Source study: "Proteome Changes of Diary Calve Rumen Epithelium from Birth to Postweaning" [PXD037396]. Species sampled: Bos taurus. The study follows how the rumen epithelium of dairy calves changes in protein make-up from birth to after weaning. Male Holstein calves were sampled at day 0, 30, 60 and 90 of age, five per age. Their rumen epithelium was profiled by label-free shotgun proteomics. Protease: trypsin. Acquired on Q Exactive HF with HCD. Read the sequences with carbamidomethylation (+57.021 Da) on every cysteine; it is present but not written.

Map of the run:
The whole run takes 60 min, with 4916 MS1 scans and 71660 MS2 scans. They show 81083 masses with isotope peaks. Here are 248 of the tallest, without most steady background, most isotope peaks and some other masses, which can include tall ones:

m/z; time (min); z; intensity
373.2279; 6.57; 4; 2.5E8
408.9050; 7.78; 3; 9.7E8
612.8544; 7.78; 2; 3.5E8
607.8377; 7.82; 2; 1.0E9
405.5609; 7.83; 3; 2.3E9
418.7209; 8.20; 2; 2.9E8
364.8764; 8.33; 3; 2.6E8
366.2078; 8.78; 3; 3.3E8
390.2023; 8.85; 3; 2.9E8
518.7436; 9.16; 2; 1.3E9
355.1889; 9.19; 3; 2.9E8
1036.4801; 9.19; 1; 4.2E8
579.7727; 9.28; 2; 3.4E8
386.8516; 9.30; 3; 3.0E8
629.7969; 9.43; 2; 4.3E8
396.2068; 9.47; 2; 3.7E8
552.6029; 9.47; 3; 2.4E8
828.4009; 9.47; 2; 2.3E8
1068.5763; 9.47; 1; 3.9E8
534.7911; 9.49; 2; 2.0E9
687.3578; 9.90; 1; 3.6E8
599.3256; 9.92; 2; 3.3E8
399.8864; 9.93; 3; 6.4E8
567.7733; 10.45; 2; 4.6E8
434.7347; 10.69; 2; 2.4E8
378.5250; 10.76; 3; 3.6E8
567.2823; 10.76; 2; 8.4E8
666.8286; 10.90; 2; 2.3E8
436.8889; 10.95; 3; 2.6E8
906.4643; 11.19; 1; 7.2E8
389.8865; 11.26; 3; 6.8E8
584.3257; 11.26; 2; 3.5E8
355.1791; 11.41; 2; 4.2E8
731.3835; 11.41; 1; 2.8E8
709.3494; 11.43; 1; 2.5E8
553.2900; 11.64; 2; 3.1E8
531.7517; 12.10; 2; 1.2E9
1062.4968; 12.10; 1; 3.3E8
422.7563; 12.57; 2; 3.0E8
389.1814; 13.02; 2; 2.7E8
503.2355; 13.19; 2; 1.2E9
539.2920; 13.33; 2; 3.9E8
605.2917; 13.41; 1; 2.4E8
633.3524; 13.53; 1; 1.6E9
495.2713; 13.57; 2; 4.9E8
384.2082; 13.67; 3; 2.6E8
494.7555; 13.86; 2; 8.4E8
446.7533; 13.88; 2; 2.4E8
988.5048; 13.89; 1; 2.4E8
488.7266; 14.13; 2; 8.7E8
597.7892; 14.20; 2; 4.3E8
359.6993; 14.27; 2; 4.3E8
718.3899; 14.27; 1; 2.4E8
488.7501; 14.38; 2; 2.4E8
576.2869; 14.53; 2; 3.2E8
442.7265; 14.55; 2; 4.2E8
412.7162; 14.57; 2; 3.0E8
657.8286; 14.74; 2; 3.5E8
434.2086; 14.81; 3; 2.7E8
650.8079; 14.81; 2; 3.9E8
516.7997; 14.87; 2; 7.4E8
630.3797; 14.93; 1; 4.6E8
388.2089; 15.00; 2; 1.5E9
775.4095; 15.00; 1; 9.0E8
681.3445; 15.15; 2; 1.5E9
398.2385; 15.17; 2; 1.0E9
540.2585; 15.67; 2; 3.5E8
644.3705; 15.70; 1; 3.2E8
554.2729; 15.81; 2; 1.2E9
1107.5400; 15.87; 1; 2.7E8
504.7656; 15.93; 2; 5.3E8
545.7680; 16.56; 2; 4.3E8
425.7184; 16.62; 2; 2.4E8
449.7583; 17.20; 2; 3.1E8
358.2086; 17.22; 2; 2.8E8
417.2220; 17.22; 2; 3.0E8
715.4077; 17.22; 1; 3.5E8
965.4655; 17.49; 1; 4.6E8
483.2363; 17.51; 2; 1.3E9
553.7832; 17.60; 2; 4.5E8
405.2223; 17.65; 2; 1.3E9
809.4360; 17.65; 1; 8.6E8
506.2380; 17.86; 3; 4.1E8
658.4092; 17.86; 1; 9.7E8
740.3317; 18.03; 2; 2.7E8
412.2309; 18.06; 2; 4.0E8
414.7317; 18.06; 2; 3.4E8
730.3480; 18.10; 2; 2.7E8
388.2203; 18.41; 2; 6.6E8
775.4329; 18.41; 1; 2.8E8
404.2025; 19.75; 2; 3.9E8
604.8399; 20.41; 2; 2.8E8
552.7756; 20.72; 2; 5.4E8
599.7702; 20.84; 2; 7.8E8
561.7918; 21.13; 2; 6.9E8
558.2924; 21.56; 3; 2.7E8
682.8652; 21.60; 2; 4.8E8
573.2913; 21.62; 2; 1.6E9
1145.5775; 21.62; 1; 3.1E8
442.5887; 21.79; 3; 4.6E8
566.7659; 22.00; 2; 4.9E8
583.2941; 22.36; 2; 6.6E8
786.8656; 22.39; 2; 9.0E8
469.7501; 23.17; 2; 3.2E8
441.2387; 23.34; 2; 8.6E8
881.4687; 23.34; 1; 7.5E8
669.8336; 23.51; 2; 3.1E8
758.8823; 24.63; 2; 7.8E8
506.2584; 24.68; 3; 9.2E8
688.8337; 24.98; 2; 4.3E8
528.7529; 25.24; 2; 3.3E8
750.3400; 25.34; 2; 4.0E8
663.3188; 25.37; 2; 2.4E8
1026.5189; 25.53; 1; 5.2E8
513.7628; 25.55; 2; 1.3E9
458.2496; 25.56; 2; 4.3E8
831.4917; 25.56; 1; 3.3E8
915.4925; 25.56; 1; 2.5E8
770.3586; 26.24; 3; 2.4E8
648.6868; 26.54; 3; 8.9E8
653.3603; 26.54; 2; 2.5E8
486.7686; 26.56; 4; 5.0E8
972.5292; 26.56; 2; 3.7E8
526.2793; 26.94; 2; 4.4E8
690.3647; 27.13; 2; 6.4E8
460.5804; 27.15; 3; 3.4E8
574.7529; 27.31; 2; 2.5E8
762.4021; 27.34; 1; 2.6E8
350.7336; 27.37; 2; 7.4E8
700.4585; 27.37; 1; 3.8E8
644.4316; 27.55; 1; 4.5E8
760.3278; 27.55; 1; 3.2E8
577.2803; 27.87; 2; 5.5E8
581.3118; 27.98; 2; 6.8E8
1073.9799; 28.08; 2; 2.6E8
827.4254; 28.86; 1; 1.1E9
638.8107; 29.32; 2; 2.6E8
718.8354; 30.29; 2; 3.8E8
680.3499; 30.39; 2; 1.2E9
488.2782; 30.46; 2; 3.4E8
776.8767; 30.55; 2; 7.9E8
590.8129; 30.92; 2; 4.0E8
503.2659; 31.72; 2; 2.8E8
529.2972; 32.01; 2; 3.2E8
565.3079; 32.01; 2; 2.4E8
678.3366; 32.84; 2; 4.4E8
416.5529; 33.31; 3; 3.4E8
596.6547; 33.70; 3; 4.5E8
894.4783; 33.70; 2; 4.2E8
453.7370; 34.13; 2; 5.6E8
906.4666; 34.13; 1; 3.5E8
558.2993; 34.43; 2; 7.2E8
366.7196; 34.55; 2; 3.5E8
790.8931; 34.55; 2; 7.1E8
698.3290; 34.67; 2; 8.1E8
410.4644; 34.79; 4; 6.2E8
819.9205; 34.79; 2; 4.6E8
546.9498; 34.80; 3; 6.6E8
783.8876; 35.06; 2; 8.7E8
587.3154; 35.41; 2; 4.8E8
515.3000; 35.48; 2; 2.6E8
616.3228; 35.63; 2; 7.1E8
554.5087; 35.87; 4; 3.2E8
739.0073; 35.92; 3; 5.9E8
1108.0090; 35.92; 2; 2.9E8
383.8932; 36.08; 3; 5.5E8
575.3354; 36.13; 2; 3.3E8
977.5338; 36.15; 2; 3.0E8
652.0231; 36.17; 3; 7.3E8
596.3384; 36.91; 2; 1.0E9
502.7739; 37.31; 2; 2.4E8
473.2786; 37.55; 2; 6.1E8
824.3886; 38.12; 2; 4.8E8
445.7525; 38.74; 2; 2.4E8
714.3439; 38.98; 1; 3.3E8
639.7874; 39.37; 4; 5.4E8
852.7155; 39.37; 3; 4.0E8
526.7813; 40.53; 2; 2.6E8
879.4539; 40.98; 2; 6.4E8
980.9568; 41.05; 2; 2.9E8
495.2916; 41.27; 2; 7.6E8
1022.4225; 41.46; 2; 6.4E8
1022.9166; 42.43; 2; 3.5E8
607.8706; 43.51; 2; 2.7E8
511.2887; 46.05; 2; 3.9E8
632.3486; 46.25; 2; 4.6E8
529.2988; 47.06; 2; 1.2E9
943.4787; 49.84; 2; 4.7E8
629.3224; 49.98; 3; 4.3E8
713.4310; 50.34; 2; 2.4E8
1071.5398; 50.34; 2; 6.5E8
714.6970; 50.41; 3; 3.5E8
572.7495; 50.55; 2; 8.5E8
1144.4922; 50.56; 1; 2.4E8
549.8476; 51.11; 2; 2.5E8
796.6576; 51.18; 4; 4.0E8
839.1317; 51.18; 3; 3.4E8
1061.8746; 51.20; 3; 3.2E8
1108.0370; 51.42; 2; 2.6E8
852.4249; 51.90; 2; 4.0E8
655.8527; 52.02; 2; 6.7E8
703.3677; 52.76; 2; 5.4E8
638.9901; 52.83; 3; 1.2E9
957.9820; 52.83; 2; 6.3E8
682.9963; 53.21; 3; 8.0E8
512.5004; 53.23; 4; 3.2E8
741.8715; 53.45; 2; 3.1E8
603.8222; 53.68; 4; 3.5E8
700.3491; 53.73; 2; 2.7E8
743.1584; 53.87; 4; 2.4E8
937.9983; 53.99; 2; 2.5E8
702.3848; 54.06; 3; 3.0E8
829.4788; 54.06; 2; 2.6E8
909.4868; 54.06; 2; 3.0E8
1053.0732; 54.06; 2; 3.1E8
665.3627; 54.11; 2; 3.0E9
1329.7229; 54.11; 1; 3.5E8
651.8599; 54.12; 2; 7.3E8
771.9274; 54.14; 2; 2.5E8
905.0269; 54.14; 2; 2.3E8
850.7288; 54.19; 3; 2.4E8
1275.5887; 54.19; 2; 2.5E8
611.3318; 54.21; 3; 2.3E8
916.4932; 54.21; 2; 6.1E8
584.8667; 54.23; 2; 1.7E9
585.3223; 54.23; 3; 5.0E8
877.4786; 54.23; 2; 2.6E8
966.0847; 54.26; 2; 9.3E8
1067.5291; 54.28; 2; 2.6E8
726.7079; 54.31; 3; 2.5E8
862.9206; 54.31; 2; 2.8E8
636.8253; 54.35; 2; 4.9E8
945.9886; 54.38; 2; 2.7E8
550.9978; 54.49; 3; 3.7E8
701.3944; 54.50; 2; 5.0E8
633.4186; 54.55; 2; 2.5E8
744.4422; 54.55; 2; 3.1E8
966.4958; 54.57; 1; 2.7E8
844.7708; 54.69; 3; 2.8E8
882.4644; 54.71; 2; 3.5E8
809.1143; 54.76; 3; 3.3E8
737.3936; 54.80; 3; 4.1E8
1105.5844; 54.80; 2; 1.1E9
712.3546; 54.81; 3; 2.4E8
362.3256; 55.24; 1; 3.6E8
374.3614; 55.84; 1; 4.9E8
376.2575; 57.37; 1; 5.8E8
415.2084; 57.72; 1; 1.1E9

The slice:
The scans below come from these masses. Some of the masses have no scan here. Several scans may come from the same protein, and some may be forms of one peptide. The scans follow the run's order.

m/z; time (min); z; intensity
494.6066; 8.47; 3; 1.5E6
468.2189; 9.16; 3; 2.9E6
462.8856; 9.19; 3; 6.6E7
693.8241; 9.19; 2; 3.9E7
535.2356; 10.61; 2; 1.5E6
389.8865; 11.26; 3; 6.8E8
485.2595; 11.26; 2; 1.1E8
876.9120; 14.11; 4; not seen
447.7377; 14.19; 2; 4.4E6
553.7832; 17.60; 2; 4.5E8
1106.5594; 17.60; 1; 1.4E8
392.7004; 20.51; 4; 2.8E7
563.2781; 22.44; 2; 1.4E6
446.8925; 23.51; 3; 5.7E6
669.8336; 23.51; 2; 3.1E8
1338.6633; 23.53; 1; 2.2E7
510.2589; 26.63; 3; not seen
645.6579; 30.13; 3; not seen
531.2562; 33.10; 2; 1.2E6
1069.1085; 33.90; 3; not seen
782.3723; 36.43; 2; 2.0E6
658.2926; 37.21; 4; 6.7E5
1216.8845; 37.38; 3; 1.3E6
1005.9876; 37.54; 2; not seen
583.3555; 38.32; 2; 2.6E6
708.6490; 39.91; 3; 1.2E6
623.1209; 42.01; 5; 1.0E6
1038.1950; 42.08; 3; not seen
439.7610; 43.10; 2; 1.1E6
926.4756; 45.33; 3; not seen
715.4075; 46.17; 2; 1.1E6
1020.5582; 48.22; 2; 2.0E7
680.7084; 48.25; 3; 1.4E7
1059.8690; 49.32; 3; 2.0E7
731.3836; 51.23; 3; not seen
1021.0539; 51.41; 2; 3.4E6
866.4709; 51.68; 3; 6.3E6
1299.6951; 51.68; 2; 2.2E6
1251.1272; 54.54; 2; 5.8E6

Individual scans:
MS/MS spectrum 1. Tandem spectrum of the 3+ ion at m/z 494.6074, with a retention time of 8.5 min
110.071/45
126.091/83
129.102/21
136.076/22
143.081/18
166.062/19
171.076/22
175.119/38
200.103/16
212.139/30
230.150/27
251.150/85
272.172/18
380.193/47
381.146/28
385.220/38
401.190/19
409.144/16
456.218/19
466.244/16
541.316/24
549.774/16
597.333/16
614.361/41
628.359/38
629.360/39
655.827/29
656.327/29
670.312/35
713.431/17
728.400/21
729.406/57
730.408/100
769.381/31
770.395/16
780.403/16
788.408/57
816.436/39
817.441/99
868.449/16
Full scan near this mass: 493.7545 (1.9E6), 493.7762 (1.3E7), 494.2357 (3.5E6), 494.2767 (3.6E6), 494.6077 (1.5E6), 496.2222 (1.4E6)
Ion assignments:
* 456.22 = y4
* 670.31 = y6 +DV
* 769.38 = y7 +V
* 868.45 = y8 +V
* 385.22 = b3 +Q(+0.98)VR
* 614.36 = b5 +TK
* 713.43 = b6 +V
* 129.10 = y1-H2O
* 597.33 = b5-NH3
* 110.07 = immonium H
Ranking: {"Q(+0.98)VRTKVVDVHDGK": "weak"}
Source protein: Keratin, type I cytoskeletal 14 (KRT14, F1MC11) (or a close relative), if the peptide is right

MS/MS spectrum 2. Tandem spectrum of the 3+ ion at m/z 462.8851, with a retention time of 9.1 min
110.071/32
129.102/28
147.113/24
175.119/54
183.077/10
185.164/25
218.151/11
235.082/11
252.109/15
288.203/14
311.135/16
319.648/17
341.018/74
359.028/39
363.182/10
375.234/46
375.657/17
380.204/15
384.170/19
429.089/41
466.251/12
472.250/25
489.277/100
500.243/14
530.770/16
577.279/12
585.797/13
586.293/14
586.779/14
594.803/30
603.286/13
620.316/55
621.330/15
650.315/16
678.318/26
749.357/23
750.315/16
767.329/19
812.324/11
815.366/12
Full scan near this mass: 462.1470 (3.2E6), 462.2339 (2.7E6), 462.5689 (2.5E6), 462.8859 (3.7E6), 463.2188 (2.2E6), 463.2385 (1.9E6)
Ion assignments:
* 175.12 = y1 +R
* 288.20 = y2 +L
* 375.23 = y3 +S
* 489.28 = y4 +N
* 620.32 = y5 +M
* 749.36 = y6 +E
* 380.20 = b3 +KNH
* 319.65 = b5²⁺ +EE
* 767.33 = b6 +E
* 384.17 = b6²⁺
* 472.25 = y4-NH3
* 603.29 = y5-NH3
* 311.14 = b5-NH3²⁺
* 375.66 = b6-NH3²⁺
* 252.11 = int(NH)
* 110.07 = immonium H
Ranking: {"KNHEEEMNSLR": "very strong"}
Source protein: Keratin, type I cytoskeletal 14 (KRT14, F1MC11) (or a close relative)

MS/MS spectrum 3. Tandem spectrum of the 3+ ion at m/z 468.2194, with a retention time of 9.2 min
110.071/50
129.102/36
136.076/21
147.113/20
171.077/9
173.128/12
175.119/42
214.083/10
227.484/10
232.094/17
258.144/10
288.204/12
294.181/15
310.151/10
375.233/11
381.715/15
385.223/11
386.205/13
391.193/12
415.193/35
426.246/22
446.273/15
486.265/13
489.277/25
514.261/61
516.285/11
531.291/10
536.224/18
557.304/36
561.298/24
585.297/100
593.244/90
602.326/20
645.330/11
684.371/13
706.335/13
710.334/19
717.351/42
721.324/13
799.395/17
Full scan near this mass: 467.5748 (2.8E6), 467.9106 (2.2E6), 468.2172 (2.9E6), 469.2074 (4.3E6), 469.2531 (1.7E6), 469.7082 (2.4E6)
Compared with scan 2, this peptide measures about 16.00 Da heavier. The peaks in common include that scan's y1, y2, y3 and y4.
Ion assignments:
* 175.12 = y1 +R
* 288.20 = y2 +L
* 375.23 = y3 +S
* 489.28 = y4 +N
* 310.15 = y5-NH3²⁺
* 110.07 = immonium H
Ranking: {"KNHEEEM(+15.99)NSLR": "strong"}
Source protein: Keratin, type I cytoskeletal 14 (KRT14, F1MC11) (or a close relative)

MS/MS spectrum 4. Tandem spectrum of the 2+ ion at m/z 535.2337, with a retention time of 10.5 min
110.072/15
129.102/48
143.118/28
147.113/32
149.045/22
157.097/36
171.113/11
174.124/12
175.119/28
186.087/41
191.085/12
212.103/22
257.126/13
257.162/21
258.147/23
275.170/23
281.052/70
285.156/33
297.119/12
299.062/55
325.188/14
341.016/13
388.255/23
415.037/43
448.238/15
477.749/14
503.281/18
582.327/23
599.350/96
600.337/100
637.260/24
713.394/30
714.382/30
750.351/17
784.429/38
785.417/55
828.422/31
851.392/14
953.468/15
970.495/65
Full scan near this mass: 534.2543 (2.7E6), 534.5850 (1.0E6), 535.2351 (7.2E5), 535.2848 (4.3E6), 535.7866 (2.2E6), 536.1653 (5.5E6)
Ion assignments:
* 147.11 = y1 +K
* 637.26 = y5
* 750.35 = y6 +L
* 851.39 = y7 +T
* 129.10 = y1-H2O
* 191.09 = a2
Ranking: {"MSTLSCENK": "strong"}
Source protein: Interleukin-18 (IL18, Q9TU73)
Likely also present: VGQANPNLQK, charge 2, m/z 534.79; its peaks: b2 157.10, y2 275.17, b3 285.16, y3 388.26, y5 599.35, y6 713.39, y7 784.43

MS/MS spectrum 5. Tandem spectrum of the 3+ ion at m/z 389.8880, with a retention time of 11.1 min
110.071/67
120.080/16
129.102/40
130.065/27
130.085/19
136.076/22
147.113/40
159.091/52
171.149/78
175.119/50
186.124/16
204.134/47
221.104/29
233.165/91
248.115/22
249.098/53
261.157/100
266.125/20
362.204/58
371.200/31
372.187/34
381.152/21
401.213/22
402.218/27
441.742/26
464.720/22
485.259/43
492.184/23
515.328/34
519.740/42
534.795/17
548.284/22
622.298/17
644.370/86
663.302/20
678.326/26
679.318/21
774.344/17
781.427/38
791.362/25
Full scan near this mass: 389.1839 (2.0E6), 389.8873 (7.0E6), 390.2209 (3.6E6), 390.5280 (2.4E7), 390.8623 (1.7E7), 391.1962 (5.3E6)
Ion assignments:
* 175.12 = y1 +R
* 515.33 = y4 +QIV
* 644.37 = y5 +E
* 781.43 = y6 +H
* 441.74 = y7²⁺ +T
* 485.26 = y8²⁺ +S
* 534.80 = y9²⁺ +V
* 171.15 = a2
* 110.07 = immonium H
Ranking: {"VVSTHEQIVR": "weak"}
Source protein: Keratin, type I cytoskeletal 14 (KRT14, F1MC11) (or a close relative), if the peptide is right

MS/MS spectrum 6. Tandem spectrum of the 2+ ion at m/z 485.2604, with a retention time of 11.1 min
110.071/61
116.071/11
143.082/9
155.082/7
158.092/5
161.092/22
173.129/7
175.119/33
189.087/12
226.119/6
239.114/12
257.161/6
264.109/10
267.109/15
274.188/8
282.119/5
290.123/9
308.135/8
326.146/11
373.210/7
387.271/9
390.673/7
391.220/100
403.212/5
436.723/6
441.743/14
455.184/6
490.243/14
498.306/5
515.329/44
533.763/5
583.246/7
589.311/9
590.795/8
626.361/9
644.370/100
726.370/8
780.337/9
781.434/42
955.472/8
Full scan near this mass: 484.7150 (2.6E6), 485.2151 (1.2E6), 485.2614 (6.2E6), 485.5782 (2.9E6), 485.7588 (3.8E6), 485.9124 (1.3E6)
Ion assignments:
* 175.12 = y1 +R
* 274.19 = y2 +V
* 387.27 = y3 +I
* 515.33 = y4 +Q
* 644.37 = y5 +E
* 781.43 = y6 +H
* 391.22 = y6²⁺
* 441.74 = y7²⁺ +T
* 189.09 = b2 +ST
* 326.15 = b3 +H
* 455.18 = b4 +E
* 583.25 = b5 +Q
* 158.09 = y1-NH3
* 257.16 = y2-NH3
* 498.31 = y4-NH3
* 626.36 = y5-H2O
* 308.14 = b3-H2O
* 161.09 = a2
* 239.11 = int(TH)
* 267.11 = int(HE)
* 110.07 = immonium H
Ranking: {"STHEQIVR": "very strong"}
Source protein: Keratin, type I cytoskeletal 14 (KRT14, F1MC11) (or a close relative)

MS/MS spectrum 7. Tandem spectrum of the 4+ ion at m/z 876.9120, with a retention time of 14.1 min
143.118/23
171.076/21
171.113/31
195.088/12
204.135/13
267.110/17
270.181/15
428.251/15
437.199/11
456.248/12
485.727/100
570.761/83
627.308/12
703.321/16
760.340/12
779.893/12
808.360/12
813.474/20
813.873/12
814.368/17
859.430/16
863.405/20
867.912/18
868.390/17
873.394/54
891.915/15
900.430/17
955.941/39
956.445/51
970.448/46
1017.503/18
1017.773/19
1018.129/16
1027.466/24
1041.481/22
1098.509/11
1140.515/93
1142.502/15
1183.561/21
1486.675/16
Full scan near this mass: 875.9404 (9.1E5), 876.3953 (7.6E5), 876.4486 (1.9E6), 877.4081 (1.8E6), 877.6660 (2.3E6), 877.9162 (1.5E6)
Ion assignments: none
Ranking: unknown

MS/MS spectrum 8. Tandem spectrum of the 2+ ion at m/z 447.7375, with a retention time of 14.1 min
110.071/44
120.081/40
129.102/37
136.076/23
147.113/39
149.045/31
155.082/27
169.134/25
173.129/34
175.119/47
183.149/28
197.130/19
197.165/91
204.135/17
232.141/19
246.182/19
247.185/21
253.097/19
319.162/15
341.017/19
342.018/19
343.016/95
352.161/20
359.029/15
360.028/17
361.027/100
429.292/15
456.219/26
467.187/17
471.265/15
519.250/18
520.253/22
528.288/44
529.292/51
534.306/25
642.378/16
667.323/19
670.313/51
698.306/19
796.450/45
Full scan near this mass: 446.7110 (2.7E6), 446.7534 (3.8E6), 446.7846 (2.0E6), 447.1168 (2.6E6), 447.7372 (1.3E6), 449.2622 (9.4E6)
Ion assignments:
* 147.11 = y1 +K
* 204.14 = y2 +G
* 319.16 = y3 +D
* 456.22 = y4 +H
* 670.31 = y6 +DV
* 129.10 = y1-H2O
* 197.17 = a2
* 352.16 = int(DVH)
* 467.19 = int(DVHD)
* 110.07 = immonium H
Ranking: {"(+26.02)-VVDVHDGK": "moderate"}
Source protein: Keratin, type I cytoskeletal 14 (KRT14, F1MC11) (or a close relative), if the peptide is right

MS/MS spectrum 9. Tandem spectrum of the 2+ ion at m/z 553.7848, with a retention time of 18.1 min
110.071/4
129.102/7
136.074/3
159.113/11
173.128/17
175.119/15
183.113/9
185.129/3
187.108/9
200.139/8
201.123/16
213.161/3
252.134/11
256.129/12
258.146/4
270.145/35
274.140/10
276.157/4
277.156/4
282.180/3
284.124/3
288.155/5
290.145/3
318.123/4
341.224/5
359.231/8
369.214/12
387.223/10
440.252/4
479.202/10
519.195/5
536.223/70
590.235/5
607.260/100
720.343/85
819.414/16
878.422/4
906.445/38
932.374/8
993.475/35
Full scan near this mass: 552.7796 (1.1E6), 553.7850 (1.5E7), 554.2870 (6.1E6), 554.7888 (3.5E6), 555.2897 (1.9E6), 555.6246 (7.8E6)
Ion assignments:
* 175.12 = y1 +R
* 479.20 = y4 +GSC
* 536.22 = y5 +G
* 607.26 = y6 +A
* 720.34 = y7 +L
* 819.41 = y8 +V
* 906.45 = y9 +S
* 993.48 = y10 +S
* 201.12 = b2 +IS
* 288.16 = b3 +S
* 387.22 = b4 +V
* 318.12 = y2-NH3
* 519.20 = y5-NH3
* 590.24 = y6-NH3
* 183.11 = b2-H2O
* 270.15 = b3-H2O
* 369.21 = b4-H2O
* 173.13 = a2
* 359.23 = a4
* 159.11 = int(SV-CO)
* 185.13 = int(LA)
* 187.11 = int(SV)
* 213.16 = int(VL)
* 256.13 = int(SSV-H2O)
* 274.14 = int(SSV)
Ranking: {"ISSVLAGGSCR": "very strong"}
Source protein: Keratin, type I cytoskeletal 14 (KRT14, F1MC11) (or a close relative)

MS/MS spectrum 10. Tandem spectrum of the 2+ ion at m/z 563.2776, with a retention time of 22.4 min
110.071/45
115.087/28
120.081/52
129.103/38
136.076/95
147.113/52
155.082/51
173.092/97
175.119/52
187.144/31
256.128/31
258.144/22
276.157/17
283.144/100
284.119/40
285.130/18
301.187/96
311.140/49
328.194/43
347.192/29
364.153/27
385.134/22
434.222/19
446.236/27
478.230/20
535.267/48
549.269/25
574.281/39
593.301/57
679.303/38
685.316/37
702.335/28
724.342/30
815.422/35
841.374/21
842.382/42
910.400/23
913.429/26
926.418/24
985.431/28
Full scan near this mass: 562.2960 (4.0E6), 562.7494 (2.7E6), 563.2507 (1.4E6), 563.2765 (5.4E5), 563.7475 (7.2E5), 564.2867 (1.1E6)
Ion assignments:
* 147.11 = y1 +K
* 301.19 = y3 +PG
* 574.28 = y6 +GSE
* 702.34 = y7 +Q
* 815.42 = y8 +I
* 311.14 = b2 +FY
* 129.10 = y1-H2O
* 685.32 = y7-NH3
* 679.30 = b6-NH3
* 283.14 = a2
* 120.08 = immonium F
* 136.08 = immonium Y
Ranking: {"FYIQGSEPGK": "strong"}
Source protein: Mitochondrial import inner membrane translocase subunit Tim21 (TIMM21, Q3SZV6)

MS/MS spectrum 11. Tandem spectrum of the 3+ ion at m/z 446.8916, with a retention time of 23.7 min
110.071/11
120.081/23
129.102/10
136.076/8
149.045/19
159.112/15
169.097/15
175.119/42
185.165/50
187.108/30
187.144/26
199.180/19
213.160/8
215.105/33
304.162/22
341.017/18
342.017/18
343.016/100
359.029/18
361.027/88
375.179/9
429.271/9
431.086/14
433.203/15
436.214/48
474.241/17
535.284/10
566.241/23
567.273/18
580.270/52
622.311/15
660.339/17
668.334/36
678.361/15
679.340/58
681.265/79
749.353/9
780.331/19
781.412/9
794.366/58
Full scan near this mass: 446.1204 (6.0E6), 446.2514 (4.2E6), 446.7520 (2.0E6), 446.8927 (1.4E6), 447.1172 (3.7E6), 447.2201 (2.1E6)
Ion assignments:
* 175.12 = y1 +R
* 436.21 = y4 +SSS
* 535.28 = y5 +V
* 622.31 = y6 +S
* 169.10 = b2 +AP
* 136.08 = immonium Y
Ranking: {"APSAYGGLSVSSSR": "strong"}
Source protein: Keratin, type I cytoskeletal 14 (KRT14, F1MC11) (or a close relative)

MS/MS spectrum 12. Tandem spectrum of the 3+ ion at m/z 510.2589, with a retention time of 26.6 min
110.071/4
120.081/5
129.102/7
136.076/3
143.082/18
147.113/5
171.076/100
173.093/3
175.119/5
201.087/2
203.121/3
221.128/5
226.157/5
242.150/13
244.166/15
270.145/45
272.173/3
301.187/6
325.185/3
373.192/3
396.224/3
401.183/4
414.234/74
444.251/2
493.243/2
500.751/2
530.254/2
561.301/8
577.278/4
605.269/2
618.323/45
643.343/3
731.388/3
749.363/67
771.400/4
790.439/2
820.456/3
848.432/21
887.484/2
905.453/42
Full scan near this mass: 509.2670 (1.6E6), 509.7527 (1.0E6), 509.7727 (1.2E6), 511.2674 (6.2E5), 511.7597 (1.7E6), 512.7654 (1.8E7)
Ion assignments:
* 175.12 = y1 +R
* 373.19 = y6²⁺
* 143.08 = b2 +AA
* 110.07 = immonium H
* 136.08 = immonium Y
Ranking: {"AAQHYGRQAEELR": "weak"}
Source protein: Centrosomal protein 131 (CEP131, A0A3Q1M407), if the peptide is right

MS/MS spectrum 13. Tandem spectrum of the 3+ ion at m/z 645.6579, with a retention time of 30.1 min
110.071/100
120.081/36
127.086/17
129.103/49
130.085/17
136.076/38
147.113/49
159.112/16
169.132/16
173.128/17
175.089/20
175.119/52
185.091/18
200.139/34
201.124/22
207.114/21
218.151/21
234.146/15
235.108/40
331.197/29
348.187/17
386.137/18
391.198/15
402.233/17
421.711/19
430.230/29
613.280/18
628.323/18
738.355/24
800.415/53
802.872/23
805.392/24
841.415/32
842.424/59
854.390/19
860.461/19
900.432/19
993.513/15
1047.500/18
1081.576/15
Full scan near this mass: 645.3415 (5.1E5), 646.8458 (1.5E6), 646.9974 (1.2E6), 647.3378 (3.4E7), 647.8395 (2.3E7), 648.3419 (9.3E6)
Ion assignments:
* 147.11 = y1 +K
* 218.15 = y2 +A
* 805.39 = y7
* 738.36 = b7
* 993.51 = b10 +VGV
* 802.87 = b15²⁺
* 129.10 = y1-H2O
* 130.09 = y1-NH3
* 200.14 = y2-H2O
* 201.12 = y2-NH3
* 175.09 = a2
* 110.07 = immonium H
Ranking: {"AMGDHLIVGVHTDEEIAK": "strong"}
Source protein: Ethanolamine-phosphate cytidylyltransferase (PCYT2, Q5EA75)

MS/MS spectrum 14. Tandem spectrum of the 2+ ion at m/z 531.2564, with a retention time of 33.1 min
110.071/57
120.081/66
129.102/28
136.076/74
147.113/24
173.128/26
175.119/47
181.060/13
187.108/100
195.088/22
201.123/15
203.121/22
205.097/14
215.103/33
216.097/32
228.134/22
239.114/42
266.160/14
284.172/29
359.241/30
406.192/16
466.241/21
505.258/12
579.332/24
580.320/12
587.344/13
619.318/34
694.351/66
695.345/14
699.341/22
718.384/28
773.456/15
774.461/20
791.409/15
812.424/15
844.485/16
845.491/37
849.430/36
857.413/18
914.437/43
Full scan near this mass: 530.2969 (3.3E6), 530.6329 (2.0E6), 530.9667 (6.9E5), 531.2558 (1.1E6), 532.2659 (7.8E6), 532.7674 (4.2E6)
Ion assignments:
* 175.12 = y1 +R
* 359.24 = y3 +AL
* 694.35 = y6 +YGD
* 857.41 = y7 +Y
* 914.44 = y8 +G
* 205.10 = b2 +FG
* 120.08 = immonium F
* 136.08 = immonium Y
Ranking: {"FGYYGDALR": "very strong"}
Source protein: Laminin subunit beta-1 (LAMB1, F1MNT4)

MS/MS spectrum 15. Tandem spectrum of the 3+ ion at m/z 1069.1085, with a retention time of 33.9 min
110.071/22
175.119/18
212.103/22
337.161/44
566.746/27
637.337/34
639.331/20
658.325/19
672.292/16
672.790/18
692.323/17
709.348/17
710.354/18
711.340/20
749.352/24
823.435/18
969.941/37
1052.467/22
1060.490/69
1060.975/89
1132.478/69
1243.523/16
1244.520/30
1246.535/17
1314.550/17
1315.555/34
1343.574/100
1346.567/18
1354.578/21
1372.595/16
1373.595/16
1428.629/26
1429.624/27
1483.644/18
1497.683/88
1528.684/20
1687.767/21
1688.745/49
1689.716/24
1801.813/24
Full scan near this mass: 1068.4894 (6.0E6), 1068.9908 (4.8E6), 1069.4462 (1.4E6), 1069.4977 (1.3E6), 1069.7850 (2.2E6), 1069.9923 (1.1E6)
Ion assignments:
* 175.12 = y1 +R
* 1132.48 = y9
* 566.75 = y9²⁺
* 1246.54 = y10 +N
* 1343.57 = y11 +P
* 672.29 = y11²⁺
* 1244.52 = b15
* 1372.60 = b17 +GA
* 710.35 = b9-H2O
* 1354.58 = b17-H2O
* 110.07 = immonium H
* 672.79 = y11²⁺ M+1
* 1373.60 = b17 M+1
Ranking: {"TPGTAAASAGGTADDGACGCLPNPGTFEECHR": "weak"}
Source protein: Mitochondrial import receptor subunit TOM40 homolog (TOMM40, Q1LZB5), if the peptide is right

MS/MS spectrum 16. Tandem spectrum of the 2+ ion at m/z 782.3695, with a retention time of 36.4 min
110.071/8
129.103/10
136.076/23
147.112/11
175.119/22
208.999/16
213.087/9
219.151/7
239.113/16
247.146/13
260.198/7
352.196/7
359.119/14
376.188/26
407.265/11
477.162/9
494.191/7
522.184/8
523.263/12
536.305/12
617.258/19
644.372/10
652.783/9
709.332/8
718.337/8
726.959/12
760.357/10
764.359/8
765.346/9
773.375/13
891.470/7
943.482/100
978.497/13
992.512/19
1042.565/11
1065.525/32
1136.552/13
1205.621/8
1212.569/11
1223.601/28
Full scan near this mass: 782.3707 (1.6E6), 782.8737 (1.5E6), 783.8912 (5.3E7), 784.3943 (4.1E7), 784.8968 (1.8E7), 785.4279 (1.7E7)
Ion assignments:
* 175.12 = y1 +R
* 644.37 = y5
* 943.48 = y8 +PSD
* 1205.62 = y10 +YV
* 718.34 = y12²⁺ +DD
* 359.12 = b3 +QDD
* 522.18 = b4 +Y
* 709.33 = y12-H2O²⁺
* 494.19 = a4
* 136.08 = immonium Y
Ranking: {"QDDYVPSDQDLLR": "very strong"}
Source protein: Guanine nucleotide-binding protein G(s) subunit alpha isoforms short (GNAS, P04896)

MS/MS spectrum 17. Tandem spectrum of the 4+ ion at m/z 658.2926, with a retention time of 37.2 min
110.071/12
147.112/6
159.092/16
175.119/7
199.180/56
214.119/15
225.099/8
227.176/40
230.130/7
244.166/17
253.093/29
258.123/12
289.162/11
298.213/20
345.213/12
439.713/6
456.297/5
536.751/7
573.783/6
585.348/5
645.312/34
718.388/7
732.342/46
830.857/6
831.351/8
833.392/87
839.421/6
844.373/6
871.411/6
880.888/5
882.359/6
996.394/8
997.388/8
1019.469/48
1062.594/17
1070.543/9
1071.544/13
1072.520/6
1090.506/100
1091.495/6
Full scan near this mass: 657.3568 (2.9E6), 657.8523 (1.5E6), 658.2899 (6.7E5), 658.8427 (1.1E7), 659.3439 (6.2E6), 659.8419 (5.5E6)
Ion assignments:
* 147.11 = y1 +K
* 839.42 = y7
* 110.07 = immonium H
Ranking: {"DDQYVPQCDDLGHFTPLQCHGK": "weak"}
Source protein: Nidogen-2 (NID2, A7E306), if the peptide is right
Likely also present: LIAWTSPQNMR, charge 2, m/z 658.84; its peaks: y1 175.12, b2 227.18, b3 298.21, y5 645.31, y6 732.34, y7 833.39, y8 1019.47, y9 1090.51

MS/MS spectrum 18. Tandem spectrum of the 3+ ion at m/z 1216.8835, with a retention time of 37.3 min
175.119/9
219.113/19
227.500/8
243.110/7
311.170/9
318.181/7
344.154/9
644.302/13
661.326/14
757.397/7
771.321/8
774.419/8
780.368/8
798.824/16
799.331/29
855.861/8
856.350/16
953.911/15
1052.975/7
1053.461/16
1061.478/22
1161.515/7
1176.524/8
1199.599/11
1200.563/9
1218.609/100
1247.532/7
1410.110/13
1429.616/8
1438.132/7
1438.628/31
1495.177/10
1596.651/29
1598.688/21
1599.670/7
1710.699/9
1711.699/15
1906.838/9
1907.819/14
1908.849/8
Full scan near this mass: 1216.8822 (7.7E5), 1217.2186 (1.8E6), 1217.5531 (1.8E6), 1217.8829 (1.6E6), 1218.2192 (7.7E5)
Ion assignments:
* 175.12 = y1 +R
* 780.37 = y7
* 1061.48 = y10 +GSH
* 1176.52 = y11 +D
* 1596.65 = y14 +PCY
* 798.82 = y14²⁺
* 1710.70 = y15 +N
* 855.86 = y15²⁺
* 1906.84 = y17 +PV
* 953.91 = y17²⁺
* 1052.98 = y19²⁺ +PT
* 1438.13 = y27²⁺
* 219.11 = b2 +FA
* 318.18 = b3 +V
* 661.33 = b6 +TNQ
* 774.42 = b7 +I
* 1429.62 = y27-NH3²⁺
* 644.30 = b6-NH3
* 757.40 = b7-NH3
* 311.17 = int(PVN)
* 344.15 = int(TNQ)
* 799.33 = y14²⁺ M+1
* 1711.70 = y15 M+1
Ranking: {"FAVTNQIGPVEGDSEPTPVNPCYDGSHTCATTAR": "strong"}
Source protein: Nidogen-2 (NID2, A7E306)

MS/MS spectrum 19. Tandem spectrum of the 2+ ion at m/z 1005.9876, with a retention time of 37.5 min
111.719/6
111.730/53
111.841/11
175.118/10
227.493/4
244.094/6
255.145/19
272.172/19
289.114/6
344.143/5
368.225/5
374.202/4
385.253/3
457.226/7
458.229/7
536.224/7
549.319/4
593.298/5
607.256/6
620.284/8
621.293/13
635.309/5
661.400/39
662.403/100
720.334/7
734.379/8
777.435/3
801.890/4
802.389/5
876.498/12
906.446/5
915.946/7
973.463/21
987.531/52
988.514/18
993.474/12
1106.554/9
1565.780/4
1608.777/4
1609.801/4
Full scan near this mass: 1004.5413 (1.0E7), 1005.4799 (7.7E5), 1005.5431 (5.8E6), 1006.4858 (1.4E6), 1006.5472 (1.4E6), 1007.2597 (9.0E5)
Ion assignments:
* 175.12 = y1 +R
* 536.22 = y5
* 607.26 = y6 +A
* 720.33 = y7 +L
* 906.45 = y9 +SV
* 993.47 = y10 +S
* 1106.55 = y11 +I
* 289.11 = b4
* 802.39 = y8-NH3
Ranking: {"SSGGIGGGSSRISSVLAGGSCR via the M+2 peak": "strong"}
Source protein: Keratin, type I cytoskeletal 14 (KRT14, F1MC11) (or a close relative)

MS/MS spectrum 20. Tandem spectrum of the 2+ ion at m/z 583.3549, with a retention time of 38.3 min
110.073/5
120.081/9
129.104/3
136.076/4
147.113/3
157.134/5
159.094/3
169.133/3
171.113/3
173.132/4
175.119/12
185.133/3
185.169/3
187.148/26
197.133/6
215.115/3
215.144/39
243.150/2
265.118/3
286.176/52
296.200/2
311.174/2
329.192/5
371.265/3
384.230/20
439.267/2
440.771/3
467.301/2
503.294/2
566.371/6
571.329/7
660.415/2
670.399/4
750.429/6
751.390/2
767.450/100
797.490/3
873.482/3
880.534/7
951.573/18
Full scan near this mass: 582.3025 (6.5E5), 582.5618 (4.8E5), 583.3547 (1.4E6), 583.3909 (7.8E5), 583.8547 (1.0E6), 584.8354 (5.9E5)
Ion assignments:
* 175.12 = y1 +R
* 243.15 = a3
Ranking: {"NVGVVLAPLQR": "weak"}
Source protein: Nicotinamide/nicotinic acid mononucleotide adenylyltransferase 1 (NMNAT1, Q0VD50), if the peptide is right

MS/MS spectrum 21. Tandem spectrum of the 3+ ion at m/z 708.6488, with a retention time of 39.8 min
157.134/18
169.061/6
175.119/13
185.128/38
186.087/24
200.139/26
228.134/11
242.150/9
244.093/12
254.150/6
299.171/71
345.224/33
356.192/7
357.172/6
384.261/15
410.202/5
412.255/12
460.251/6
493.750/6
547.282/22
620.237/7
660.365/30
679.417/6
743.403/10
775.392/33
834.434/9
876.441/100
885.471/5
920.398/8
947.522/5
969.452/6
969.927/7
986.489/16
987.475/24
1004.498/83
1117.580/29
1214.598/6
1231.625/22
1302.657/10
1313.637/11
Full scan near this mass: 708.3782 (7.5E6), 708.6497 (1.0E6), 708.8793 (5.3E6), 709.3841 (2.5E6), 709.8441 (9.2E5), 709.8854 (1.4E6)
Ion assignments:
* 175.12 = y1 +R
* 743.40 = y7
* 885.47 = y9 +AA
* 920.40 = y18²⁺
* 969.93 = y19²⁺ +V
* 186.09 = b2 +GQ
* 169.06 = b2-NH3
Ranking: {"GQVGGDVNVEMDAAPGVDLSR with a calcium ion in place of two protons (+37.947 Da); the site is not settled": "weak"}
Source protein: Keratin, type I cytoskeletal 14 (KRT14, F1MC11) (or a close relative), if the peptide is right

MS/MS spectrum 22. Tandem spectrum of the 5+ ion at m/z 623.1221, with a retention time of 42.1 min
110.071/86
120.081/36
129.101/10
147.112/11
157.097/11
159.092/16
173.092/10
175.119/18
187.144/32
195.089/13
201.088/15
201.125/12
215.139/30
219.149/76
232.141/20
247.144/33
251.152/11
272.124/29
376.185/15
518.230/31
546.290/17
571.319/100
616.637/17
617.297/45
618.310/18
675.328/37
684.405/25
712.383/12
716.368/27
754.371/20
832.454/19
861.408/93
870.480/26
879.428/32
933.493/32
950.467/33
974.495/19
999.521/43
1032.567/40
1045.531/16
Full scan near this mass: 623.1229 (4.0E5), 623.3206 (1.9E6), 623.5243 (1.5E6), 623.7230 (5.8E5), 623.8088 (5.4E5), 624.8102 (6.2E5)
Ion assignments:
* 175.12 = y1 +R
* 232.14 = y2 +G
* 518.23 = y5 +GND
* 617.30 = y6 +V
* 716.37 = y7 +V
* 879.43 = y8 +Y
* 950.47 = y9 +A
* 861.41 = y8-H2O
* 110.07 = immonium H
* 120.08 = immonium F
Ranking: {"VSGHLLVGHTPVHFTDVDLHAYVVGNDGR": "strong"}
Source protein: Nidogen-2 (NID2, A7E306)

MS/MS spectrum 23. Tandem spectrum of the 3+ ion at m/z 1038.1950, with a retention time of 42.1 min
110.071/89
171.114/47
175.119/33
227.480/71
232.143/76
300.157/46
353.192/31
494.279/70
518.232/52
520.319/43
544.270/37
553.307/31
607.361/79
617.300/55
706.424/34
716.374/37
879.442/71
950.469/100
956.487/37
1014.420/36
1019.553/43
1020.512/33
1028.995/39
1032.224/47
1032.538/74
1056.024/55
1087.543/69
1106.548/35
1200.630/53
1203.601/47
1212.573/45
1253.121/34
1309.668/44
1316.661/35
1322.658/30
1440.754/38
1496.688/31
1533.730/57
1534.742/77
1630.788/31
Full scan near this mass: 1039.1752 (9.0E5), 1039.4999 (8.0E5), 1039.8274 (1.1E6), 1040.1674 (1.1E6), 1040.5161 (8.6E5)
Ion assignments:
* 175.12 = y1 +R
* 232.14 = y2 +G
* 518.23 = y5 +GND
* 617.30 = y6 +V
* 716.37 = y7 +V
* 879.44 = y8 +Y
* 950.47 = y9 +A
* 1087.54 = y10 +H
* 544.27 = y10²⁺
* 1200.63 = y11 +L
* 1630.79 = y15
* 1056.02 = y19²⁺
* 1106.55 = y20²⁺ +T
* 1203.60 = y22²⁺ +GH
* 1253.12 = y23²⁺ +V
* 1309.67 = y24²⁺ +L
* 494.28 = b5
* 607.36 = b6 +L
* 706.42 = b7 +V
* 956.49 = b18²⁺
* 1440.75 = b27²⁺
* 110.07 = immonium H
Ranking: {"VSGHLLVGHTPVHFTDVDLHAYVVGNDGR via the M+1 peak": "very strong"}
Source protein: Nidogen-2 (NID2, A7E306)

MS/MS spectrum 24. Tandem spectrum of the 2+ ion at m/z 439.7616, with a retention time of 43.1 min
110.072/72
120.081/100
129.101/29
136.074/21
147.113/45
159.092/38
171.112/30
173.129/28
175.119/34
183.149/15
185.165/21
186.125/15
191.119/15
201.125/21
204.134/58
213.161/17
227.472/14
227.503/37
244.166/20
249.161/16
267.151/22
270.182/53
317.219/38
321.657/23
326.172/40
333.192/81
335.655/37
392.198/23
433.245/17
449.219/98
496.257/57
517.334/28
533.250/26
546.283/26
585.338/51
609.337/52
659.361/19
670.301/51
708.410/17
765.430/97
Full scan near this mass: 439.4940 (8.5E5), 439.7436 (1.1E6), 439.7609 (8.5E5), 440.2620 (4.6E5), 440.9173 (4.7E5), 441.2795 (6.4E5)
Ion assignments:
* 147.11 = y1 +K
* 333.19 = y2 +W
* 496.26 = y3 +Y
* 609.34 = y4 +L
* 708.41 = y5 +V
* 765.43 = y6 +G
* 171.11 = b2 +LG
* 270.18 = b3 +V
* 129.10 = y1-H2O
* 433.25 = int(GVLY)
* 136.07 = immonium Y
* 159.09 = immonium W
Ranking: {"LGVLYWK": "very strong"}
Source protein: Acireductone dioxygenase (ADI1, Q3ZBL1)

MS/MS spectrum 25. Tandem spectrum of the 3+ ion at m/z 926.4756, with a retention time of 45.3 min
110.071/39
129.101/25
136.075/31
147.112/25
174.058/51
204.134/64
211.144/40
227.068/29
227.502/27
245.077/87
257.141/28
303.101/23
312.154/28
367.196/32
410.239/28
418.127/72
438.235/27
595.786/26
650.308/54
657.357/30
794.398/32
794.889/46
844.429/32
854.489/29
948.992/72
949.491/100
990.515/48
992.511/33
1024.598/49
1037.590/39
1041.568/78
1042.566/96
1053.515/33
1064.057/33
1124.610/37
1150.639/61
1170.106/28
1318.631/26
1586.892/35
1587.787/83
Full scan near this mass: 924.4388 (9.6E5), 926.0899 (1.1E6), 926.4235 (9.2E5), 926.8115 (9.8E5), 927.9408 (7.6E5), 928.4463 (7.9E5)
Ion assignments:
* 147.11 = y1 +K
* 204.13 = y2 +G
* 367.20 = y3 +Y
* 438.24 = y4 +A
* 650.31 = y6 +PD
* 1053.52 = y10
* 595.79 = y11²⁺ +H
* 1318.63 = y13 +GA
* 854.49 = b10
* 1024.60 = b12 +LG
* 1586.89 = b18
* 990.52 = b22²⁺
* 1064.06 = b23²⁺ +F
* 1170.11 = b25²⁺ +PD
* 129.10 = y1-H2O
* 110.07 = immonium H
* 136.08 = immonium Y
Ranking: {"RLGALSGAGALGLASYGAHGAQFPDAYGK via the M+1 peak": "strong"}
Source protein: Transmembrane protein 256 (TMEM256, Q2KI29)

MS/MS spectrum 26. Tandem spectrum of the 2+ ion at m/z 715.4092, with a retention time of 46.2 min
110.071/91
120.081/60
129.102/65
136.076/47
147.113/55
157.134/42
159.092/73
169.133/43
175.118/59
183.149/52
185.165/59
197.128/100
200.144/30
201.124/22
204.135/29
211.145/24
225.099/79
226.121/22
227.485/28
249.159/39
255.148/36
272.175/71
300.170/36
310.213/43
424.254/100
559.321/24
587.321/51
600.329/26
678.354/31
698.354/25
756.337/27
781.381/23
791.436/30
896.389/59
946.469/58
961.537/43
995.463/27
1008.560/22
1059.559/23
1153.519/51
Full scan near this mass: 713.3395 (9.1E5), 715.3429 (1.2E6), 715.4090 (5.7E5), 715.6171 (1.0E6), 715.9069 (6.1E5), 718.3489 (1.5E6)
Ion assignments:
* 147.11 = y1 +K
* 678.35 = y6
* 791.44 = y7 +L
* 961.54 = y9 +GL
* 129.10 = y1-H2O
* 600.33 = y11-H2O²⁺
* 185.17 = a2
Ranking: {"LVQQGLLTADMLK": "moderate", "TIRAPAM(+15.99)RTLQR": "very weak"}
The evidence is split between these peptides.
Source protein: ATP-dependent RNA helicase SUPV3L1, mitochondrial (SUPV3L1, A0AAF6DLT1), if the peptide is right

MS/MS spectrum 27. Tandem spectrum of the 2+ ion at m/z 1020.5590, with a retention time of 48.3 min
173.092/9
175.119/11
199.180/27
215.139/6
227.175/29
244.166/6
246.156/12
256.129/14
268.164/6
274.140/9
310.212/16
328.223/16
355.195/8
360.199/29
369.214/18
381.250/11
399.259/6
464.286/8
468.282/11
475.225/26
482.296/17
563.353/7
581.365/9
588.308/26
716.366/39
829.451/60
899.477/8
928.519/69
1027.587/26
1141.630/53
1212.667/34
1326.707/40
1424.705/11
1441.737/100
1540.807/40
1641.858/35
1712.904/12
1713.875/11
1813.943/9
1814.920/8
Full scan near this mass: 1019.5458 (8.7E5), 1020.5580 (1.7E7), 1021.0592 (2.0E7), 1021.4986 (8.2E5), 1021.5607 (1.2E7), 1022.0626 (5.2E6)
Ion assignments:
* 175.12 = y1 +R
* 246.16 = y2 +A
* 360.20 = y3 +N
* 475.23 = y4 +D
* 588.31 = y5 +I
* 716.37 = y6 +Q
* 829.45 = y7 +L
* 928.52 = y8 +V
* 1027.59 = y9 +V
* 1141.63 = y10 +N
* 1212.67 = y11 +A
* 1326.71 = y12 +N
* 1441.74 = y13 +D
* 1540.81 = y14 +V
* 1641.86 = y15 +T
* 1712.90 = y16 +A
* 1813.94 = y17 +T
* 227.18 = b2 +IL
* 328.22 = b3 +T
* 399.26 = b4 +A
* 899.48 = b9
* 1424.71 = y13-NH3
* 310.21 = b3-H2O
* 381.25 = b4-H2O
* 482.30 = b5-H2O
* 581.37 = b6-H2O
* 199.18 = a2
* 173.09 = int(TA)
* 215.14 = int(LT)
* 256.13 = int(TAT-H2O)
* 274.14 = int(TAT)
Ranking: {"ILTATVDNANVVLQIDNAR": "very strong"}
Source protein: Keratin, type I cytoskeletal 14 (KRT14, F1MC11) (or a close relative)

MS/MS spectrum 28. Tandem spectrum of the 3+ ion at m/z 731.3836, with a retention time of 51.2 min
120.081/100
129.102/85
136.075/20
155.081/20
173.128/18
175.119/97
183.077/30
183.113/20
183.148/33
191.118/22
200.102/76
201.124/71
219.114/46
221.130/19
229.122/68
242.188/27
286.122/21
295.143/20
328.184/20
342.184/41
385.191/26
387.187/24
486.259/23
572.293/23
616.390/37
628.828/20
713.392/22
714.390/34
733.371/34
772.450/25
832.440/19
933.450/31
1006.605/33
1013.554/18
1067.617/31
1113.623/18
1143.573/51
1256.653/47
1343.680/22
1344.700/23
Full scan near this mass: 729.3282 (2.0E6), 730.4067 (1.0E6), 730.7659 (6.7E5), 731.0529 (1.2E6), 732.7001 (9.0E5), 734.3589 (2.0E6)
Ion assignments: none
Ranking: unidentified

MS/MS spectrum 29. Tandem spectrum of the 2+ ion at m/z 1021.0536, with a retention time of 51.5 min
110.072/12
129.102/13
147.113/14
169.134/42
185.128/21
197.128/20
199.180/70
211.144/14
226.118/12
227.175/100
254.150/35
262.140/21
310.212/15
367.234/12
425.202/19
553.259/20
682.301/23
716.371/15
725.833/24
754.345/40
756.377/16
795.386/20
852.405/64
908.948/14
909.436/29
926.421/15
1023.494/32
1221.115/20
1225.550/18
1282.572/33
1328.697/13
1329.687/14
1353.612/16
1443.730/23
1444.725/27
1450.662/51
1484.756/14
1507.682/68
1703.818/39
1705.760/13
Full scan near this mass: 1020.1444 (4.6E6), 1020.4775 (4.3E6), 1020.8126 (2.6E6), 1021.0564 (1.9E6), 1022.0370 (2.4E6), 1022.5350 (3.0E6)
Ion assignments:
* 716.37 = y6
* 227.18 = b2 +IL
* 310.21 = b3-H2O
* 199.18 = a2
Ranking: {"ILTATVDNANVVLQIDNAR via the M+1 peak": "very weak", "ILTATVDN(+0.98)ANVVLQIDNAR": "very weak", "ILTATVDNAN(+0.98)VVLQIDNAR": "very weak"}
Source protein: Keratin, type I cytoskeletal 14 (KRT14, F1MC11) (or a close relative), if the peptide is right

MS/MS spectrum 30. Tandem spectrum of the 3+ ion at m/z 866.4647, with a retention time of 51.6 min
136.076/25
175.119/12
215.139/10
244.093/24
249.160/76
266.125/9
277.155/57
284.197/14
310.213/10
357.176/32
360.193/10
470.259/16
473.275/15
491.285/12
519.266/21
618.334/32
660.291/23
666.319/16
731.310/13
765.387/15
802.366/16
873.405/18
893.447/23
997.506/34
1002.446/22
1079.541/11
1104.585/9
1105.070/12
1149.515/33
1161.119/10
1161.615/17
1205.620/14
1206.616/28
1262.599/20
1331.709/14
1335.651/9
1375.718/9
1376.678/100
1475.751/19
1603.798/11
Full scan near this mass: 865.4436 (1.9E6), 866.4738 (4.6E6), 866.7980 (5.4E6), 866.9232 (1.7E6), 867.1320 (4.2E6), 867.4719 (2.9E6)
Ion assignments:
* 175.12 = y1 +R
* 666.32 = y5
* 765.39 = y6 +V
* 893.45 = y7 +Q
* 1079.54 = y9 +SV
* 1376.68 = y12 +PAE
* 1475.75 = y13 +V
* 1603.80 = y14 +Q
* 997.51 = y18²⁺
* 1161.12 = y21²⁺ +ITL
* 277.16 = b2 +IY
* 491.29 = b4 +IT
* 1262.60 = y11-NH3
* 473.28 = b4-H2O
* 249.16 = a2
* 215.14 = int(IT)
* 266.13 = int(HQ)
* 519.27 = int(PGVHQ)
* 618.33 = int(PGVHQV)
* 136.08 = immonium Y
* 1161.62 = y21²⁺ M+1
Ranking: {"IYITLPGVHQVPAESVQVNFTER": "very strong"}
Source protein: Calcyclin-binding protein (CACYBP, Q3T168)
Likely also present: NELLLFEAAAPEDSGR, charge 2, m/z 866.43; its peaks: b2 244.09, b3 357.18, b4 470.26, y6 660.29, y8 802.37, y9 873.41, y10 1002.45, y11 1149.52

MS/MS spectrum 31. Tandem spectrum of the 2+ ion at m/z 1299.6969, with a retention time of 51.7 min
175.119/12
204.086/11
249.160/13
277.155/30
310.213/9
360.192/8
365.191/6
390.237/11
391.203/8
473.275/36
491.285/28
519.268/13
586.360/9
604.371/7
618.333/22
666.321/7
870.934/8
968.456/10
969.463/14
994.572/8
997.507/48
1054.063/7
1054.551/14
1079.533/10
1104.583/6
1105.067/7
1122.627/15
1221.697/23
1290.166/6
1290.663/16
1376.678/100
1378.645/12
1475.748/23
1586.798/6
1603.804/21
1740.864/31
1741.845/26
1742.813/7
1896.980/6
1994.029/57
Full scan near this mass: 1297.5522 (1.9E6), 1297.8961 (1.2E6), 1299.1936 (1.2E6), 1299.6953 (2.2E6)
Ion assignments:
* 175.12 = y1 +R
* 666.32 = y5
* 1376.68 = y12
* 1475.75 = y13 +V
* 1603.80 = y14 +Q
* 1740.86 = y15 +H
* 870.93 = y15²⁺
* 1994.03 = y18 +PGV
* 997.51 = y18²⁺
* 1104.58 = y20²⁺ +TL
* 277.16 = b2 +IY
* 390.24 = b3 +I
* 491.29 = b4 +T
* 604.37 = b5 +L
* 994.57 = b9
* 1122.63 = b10 +Q
* 1221.70 = b11 +V
* 1586.80 = y14-NH3
* 473.28 = b4-H2O
* 586.36 = b5-H2O
* 249.16 = a2
* 1290.66 = p-NH3²⁺
* 365.19 = int(VHQ)
* 519.27 = int(PGVHQ)
* 618.33 = int(PGVHQV)
Ranking: {"IYITLPGVHQVPAESVQVNFTER via the M+1 peak": "very strong"}
Source protein: Calcyclin-binding protein (CACYBP, Q3T168)

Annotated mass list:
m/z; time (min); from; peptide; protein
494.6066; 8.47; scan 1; Q(+0.98)VRTKVVDVHDGK (only a guess); KRT14 (or a close relative), if the peptide is right
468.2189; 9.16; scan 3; KNHEEEM(+15.99)NSLR; KRT14 (or a close relative)
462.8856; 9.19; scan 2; KNHEEEMNSLR; KRT14 (or a close relative)
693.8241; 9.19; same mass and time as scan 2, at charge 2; KNHEEEMNSLR; KRT14 (or a close relative)
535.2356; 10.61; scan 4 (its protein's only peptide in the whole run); MSTLSCENK; IL18 (rests on one peptide)
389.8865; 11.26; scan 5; VVSTHEQIVR (uncertain); KRT14 (or a close relative), if the peptide is right
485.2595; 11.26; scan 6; STHEQIVR; KRT14 (or a close relative)
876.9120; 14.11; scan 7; unassigned; -
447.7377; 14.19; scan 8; (+26.02)-VVDVHDGK (uncertain); KRT14 (or a close relative), if the peptide is right
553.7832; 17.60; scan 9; ISSVLAGGSCR; KRT14 (or a close relative)
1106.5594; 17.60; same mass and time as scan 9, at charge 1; ISSVLAGGSCR; KRT14 (or a close relative)
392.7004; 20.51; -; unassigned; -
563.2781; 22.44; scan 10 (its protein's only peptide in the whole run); FYIQGSEPGK; TIMM21 (rests on one peptide)
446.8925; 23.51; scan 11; APSAYGGLSVSSSR; KRT14 (or a close relative)
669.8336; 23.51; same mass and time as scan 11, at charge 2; APSAYGGLSVSSSR; KRT14 (or a close relative)
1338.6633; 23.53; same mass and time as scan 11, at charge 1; APSAYGGLSVSSSR; KRT14 (or a close relative)
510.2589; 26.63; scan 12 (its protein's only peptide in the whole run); AAQHYGRQAEELR (uncertain); CEP131, if the peptide is right (rests on one peptide)
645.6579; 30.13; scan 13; AMGDHLIVGVHTDEEIAK; PCYT2
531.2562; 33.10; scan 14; FGYYGDALR; LAMB1
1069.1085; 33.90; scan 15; TPGTAAASAGGTADDGACGCLPNPGTFEECHR (uncertain); TOMM40, if the peptide is right
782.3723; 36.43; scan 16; QDDYVPSDQDLLR; GNAS
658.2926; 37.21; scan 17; DDQYVPQCDDLGHFTPLQCHGK (uncertain); NID2, if the peptide is right
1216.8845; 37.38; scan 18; FAVTNQIGPVEGDSEPTPVNPCYDGSHTCATTAR; NID2
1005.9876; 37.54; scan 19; SSGGIGGGSSRISSVLAGGSCR via the M+2 peak; KRT14 (or a close relative)
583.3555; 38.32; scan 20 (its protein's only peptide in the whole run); NVGVVLAPLQR (uncertain); NMNAT1, if the peptide is right (rests on one peptide)
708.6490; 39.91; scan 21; GQVGGDVNVEMDAAPGVDLSR + a calcium ion in place of two protons (+37.947 Da) (site open) (only a guess); KRT14 (or a close relative), if the peptide is right
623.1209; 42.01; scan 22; VSGHLLVGHTPVHFTDVDLHAYVVGNDGR; NID2
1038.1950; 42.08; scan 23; VSGHLLVGHTPVHFTDVDLHAYVVGNDGR via the M+1 peak; NID2
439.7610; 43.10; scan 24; LGVLYWK; ADI1
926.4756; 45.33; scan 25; RLGALSGAGALGLASYGAHGAQFPDAYGK via the M+1 peak; TMEM256
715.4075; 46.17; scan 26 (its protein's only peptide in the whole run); LVQQGLLTADMLK (uncertain); SUPV3L1, if the peptide is right (rests on one peptide)
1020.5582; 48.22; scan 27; ILTATVDNANVVLQIDNAR; KRT14 (or a close relative)
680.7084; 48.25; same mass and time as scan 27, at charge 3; ILTATVDNANVVLQIDNAR; KRT14 (or a close relative)
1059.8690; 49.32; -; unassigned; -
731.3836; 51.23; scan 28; unassigned; -
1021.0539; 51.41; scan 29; ILTATVDNANVVLQIDNAR via the M+1 peak (only a guess); KRT14 (or a close relative), if the peptide is right
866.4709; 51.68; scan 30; IYITLPGVHQVPAESVQVNFTER; CACYBP
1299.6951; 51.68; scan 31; IYITLPGVHQVPAESVQVNFTER via the M+1 peak; CACYBP
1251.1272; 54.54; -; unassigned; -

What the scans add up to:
- Scans 2, 3, 6, 9, 11, 19 and 27: 6 peptides of Keratin, type I cytoskeletal 14 (KRT14, F1MC11). These scans cover residues 54-89, 220-238, 295-305 and 505-512 of its 515 residues. Scans 1, 5, 8, 21 and 29 may belong here too.
- Scans 18, 22 and 23: 2 peptides of Nidogen-2 (NID2, A7E306). These scans cover residues 545-573 and 751-784 of its 1305 residues. Scan 17 may belong here too.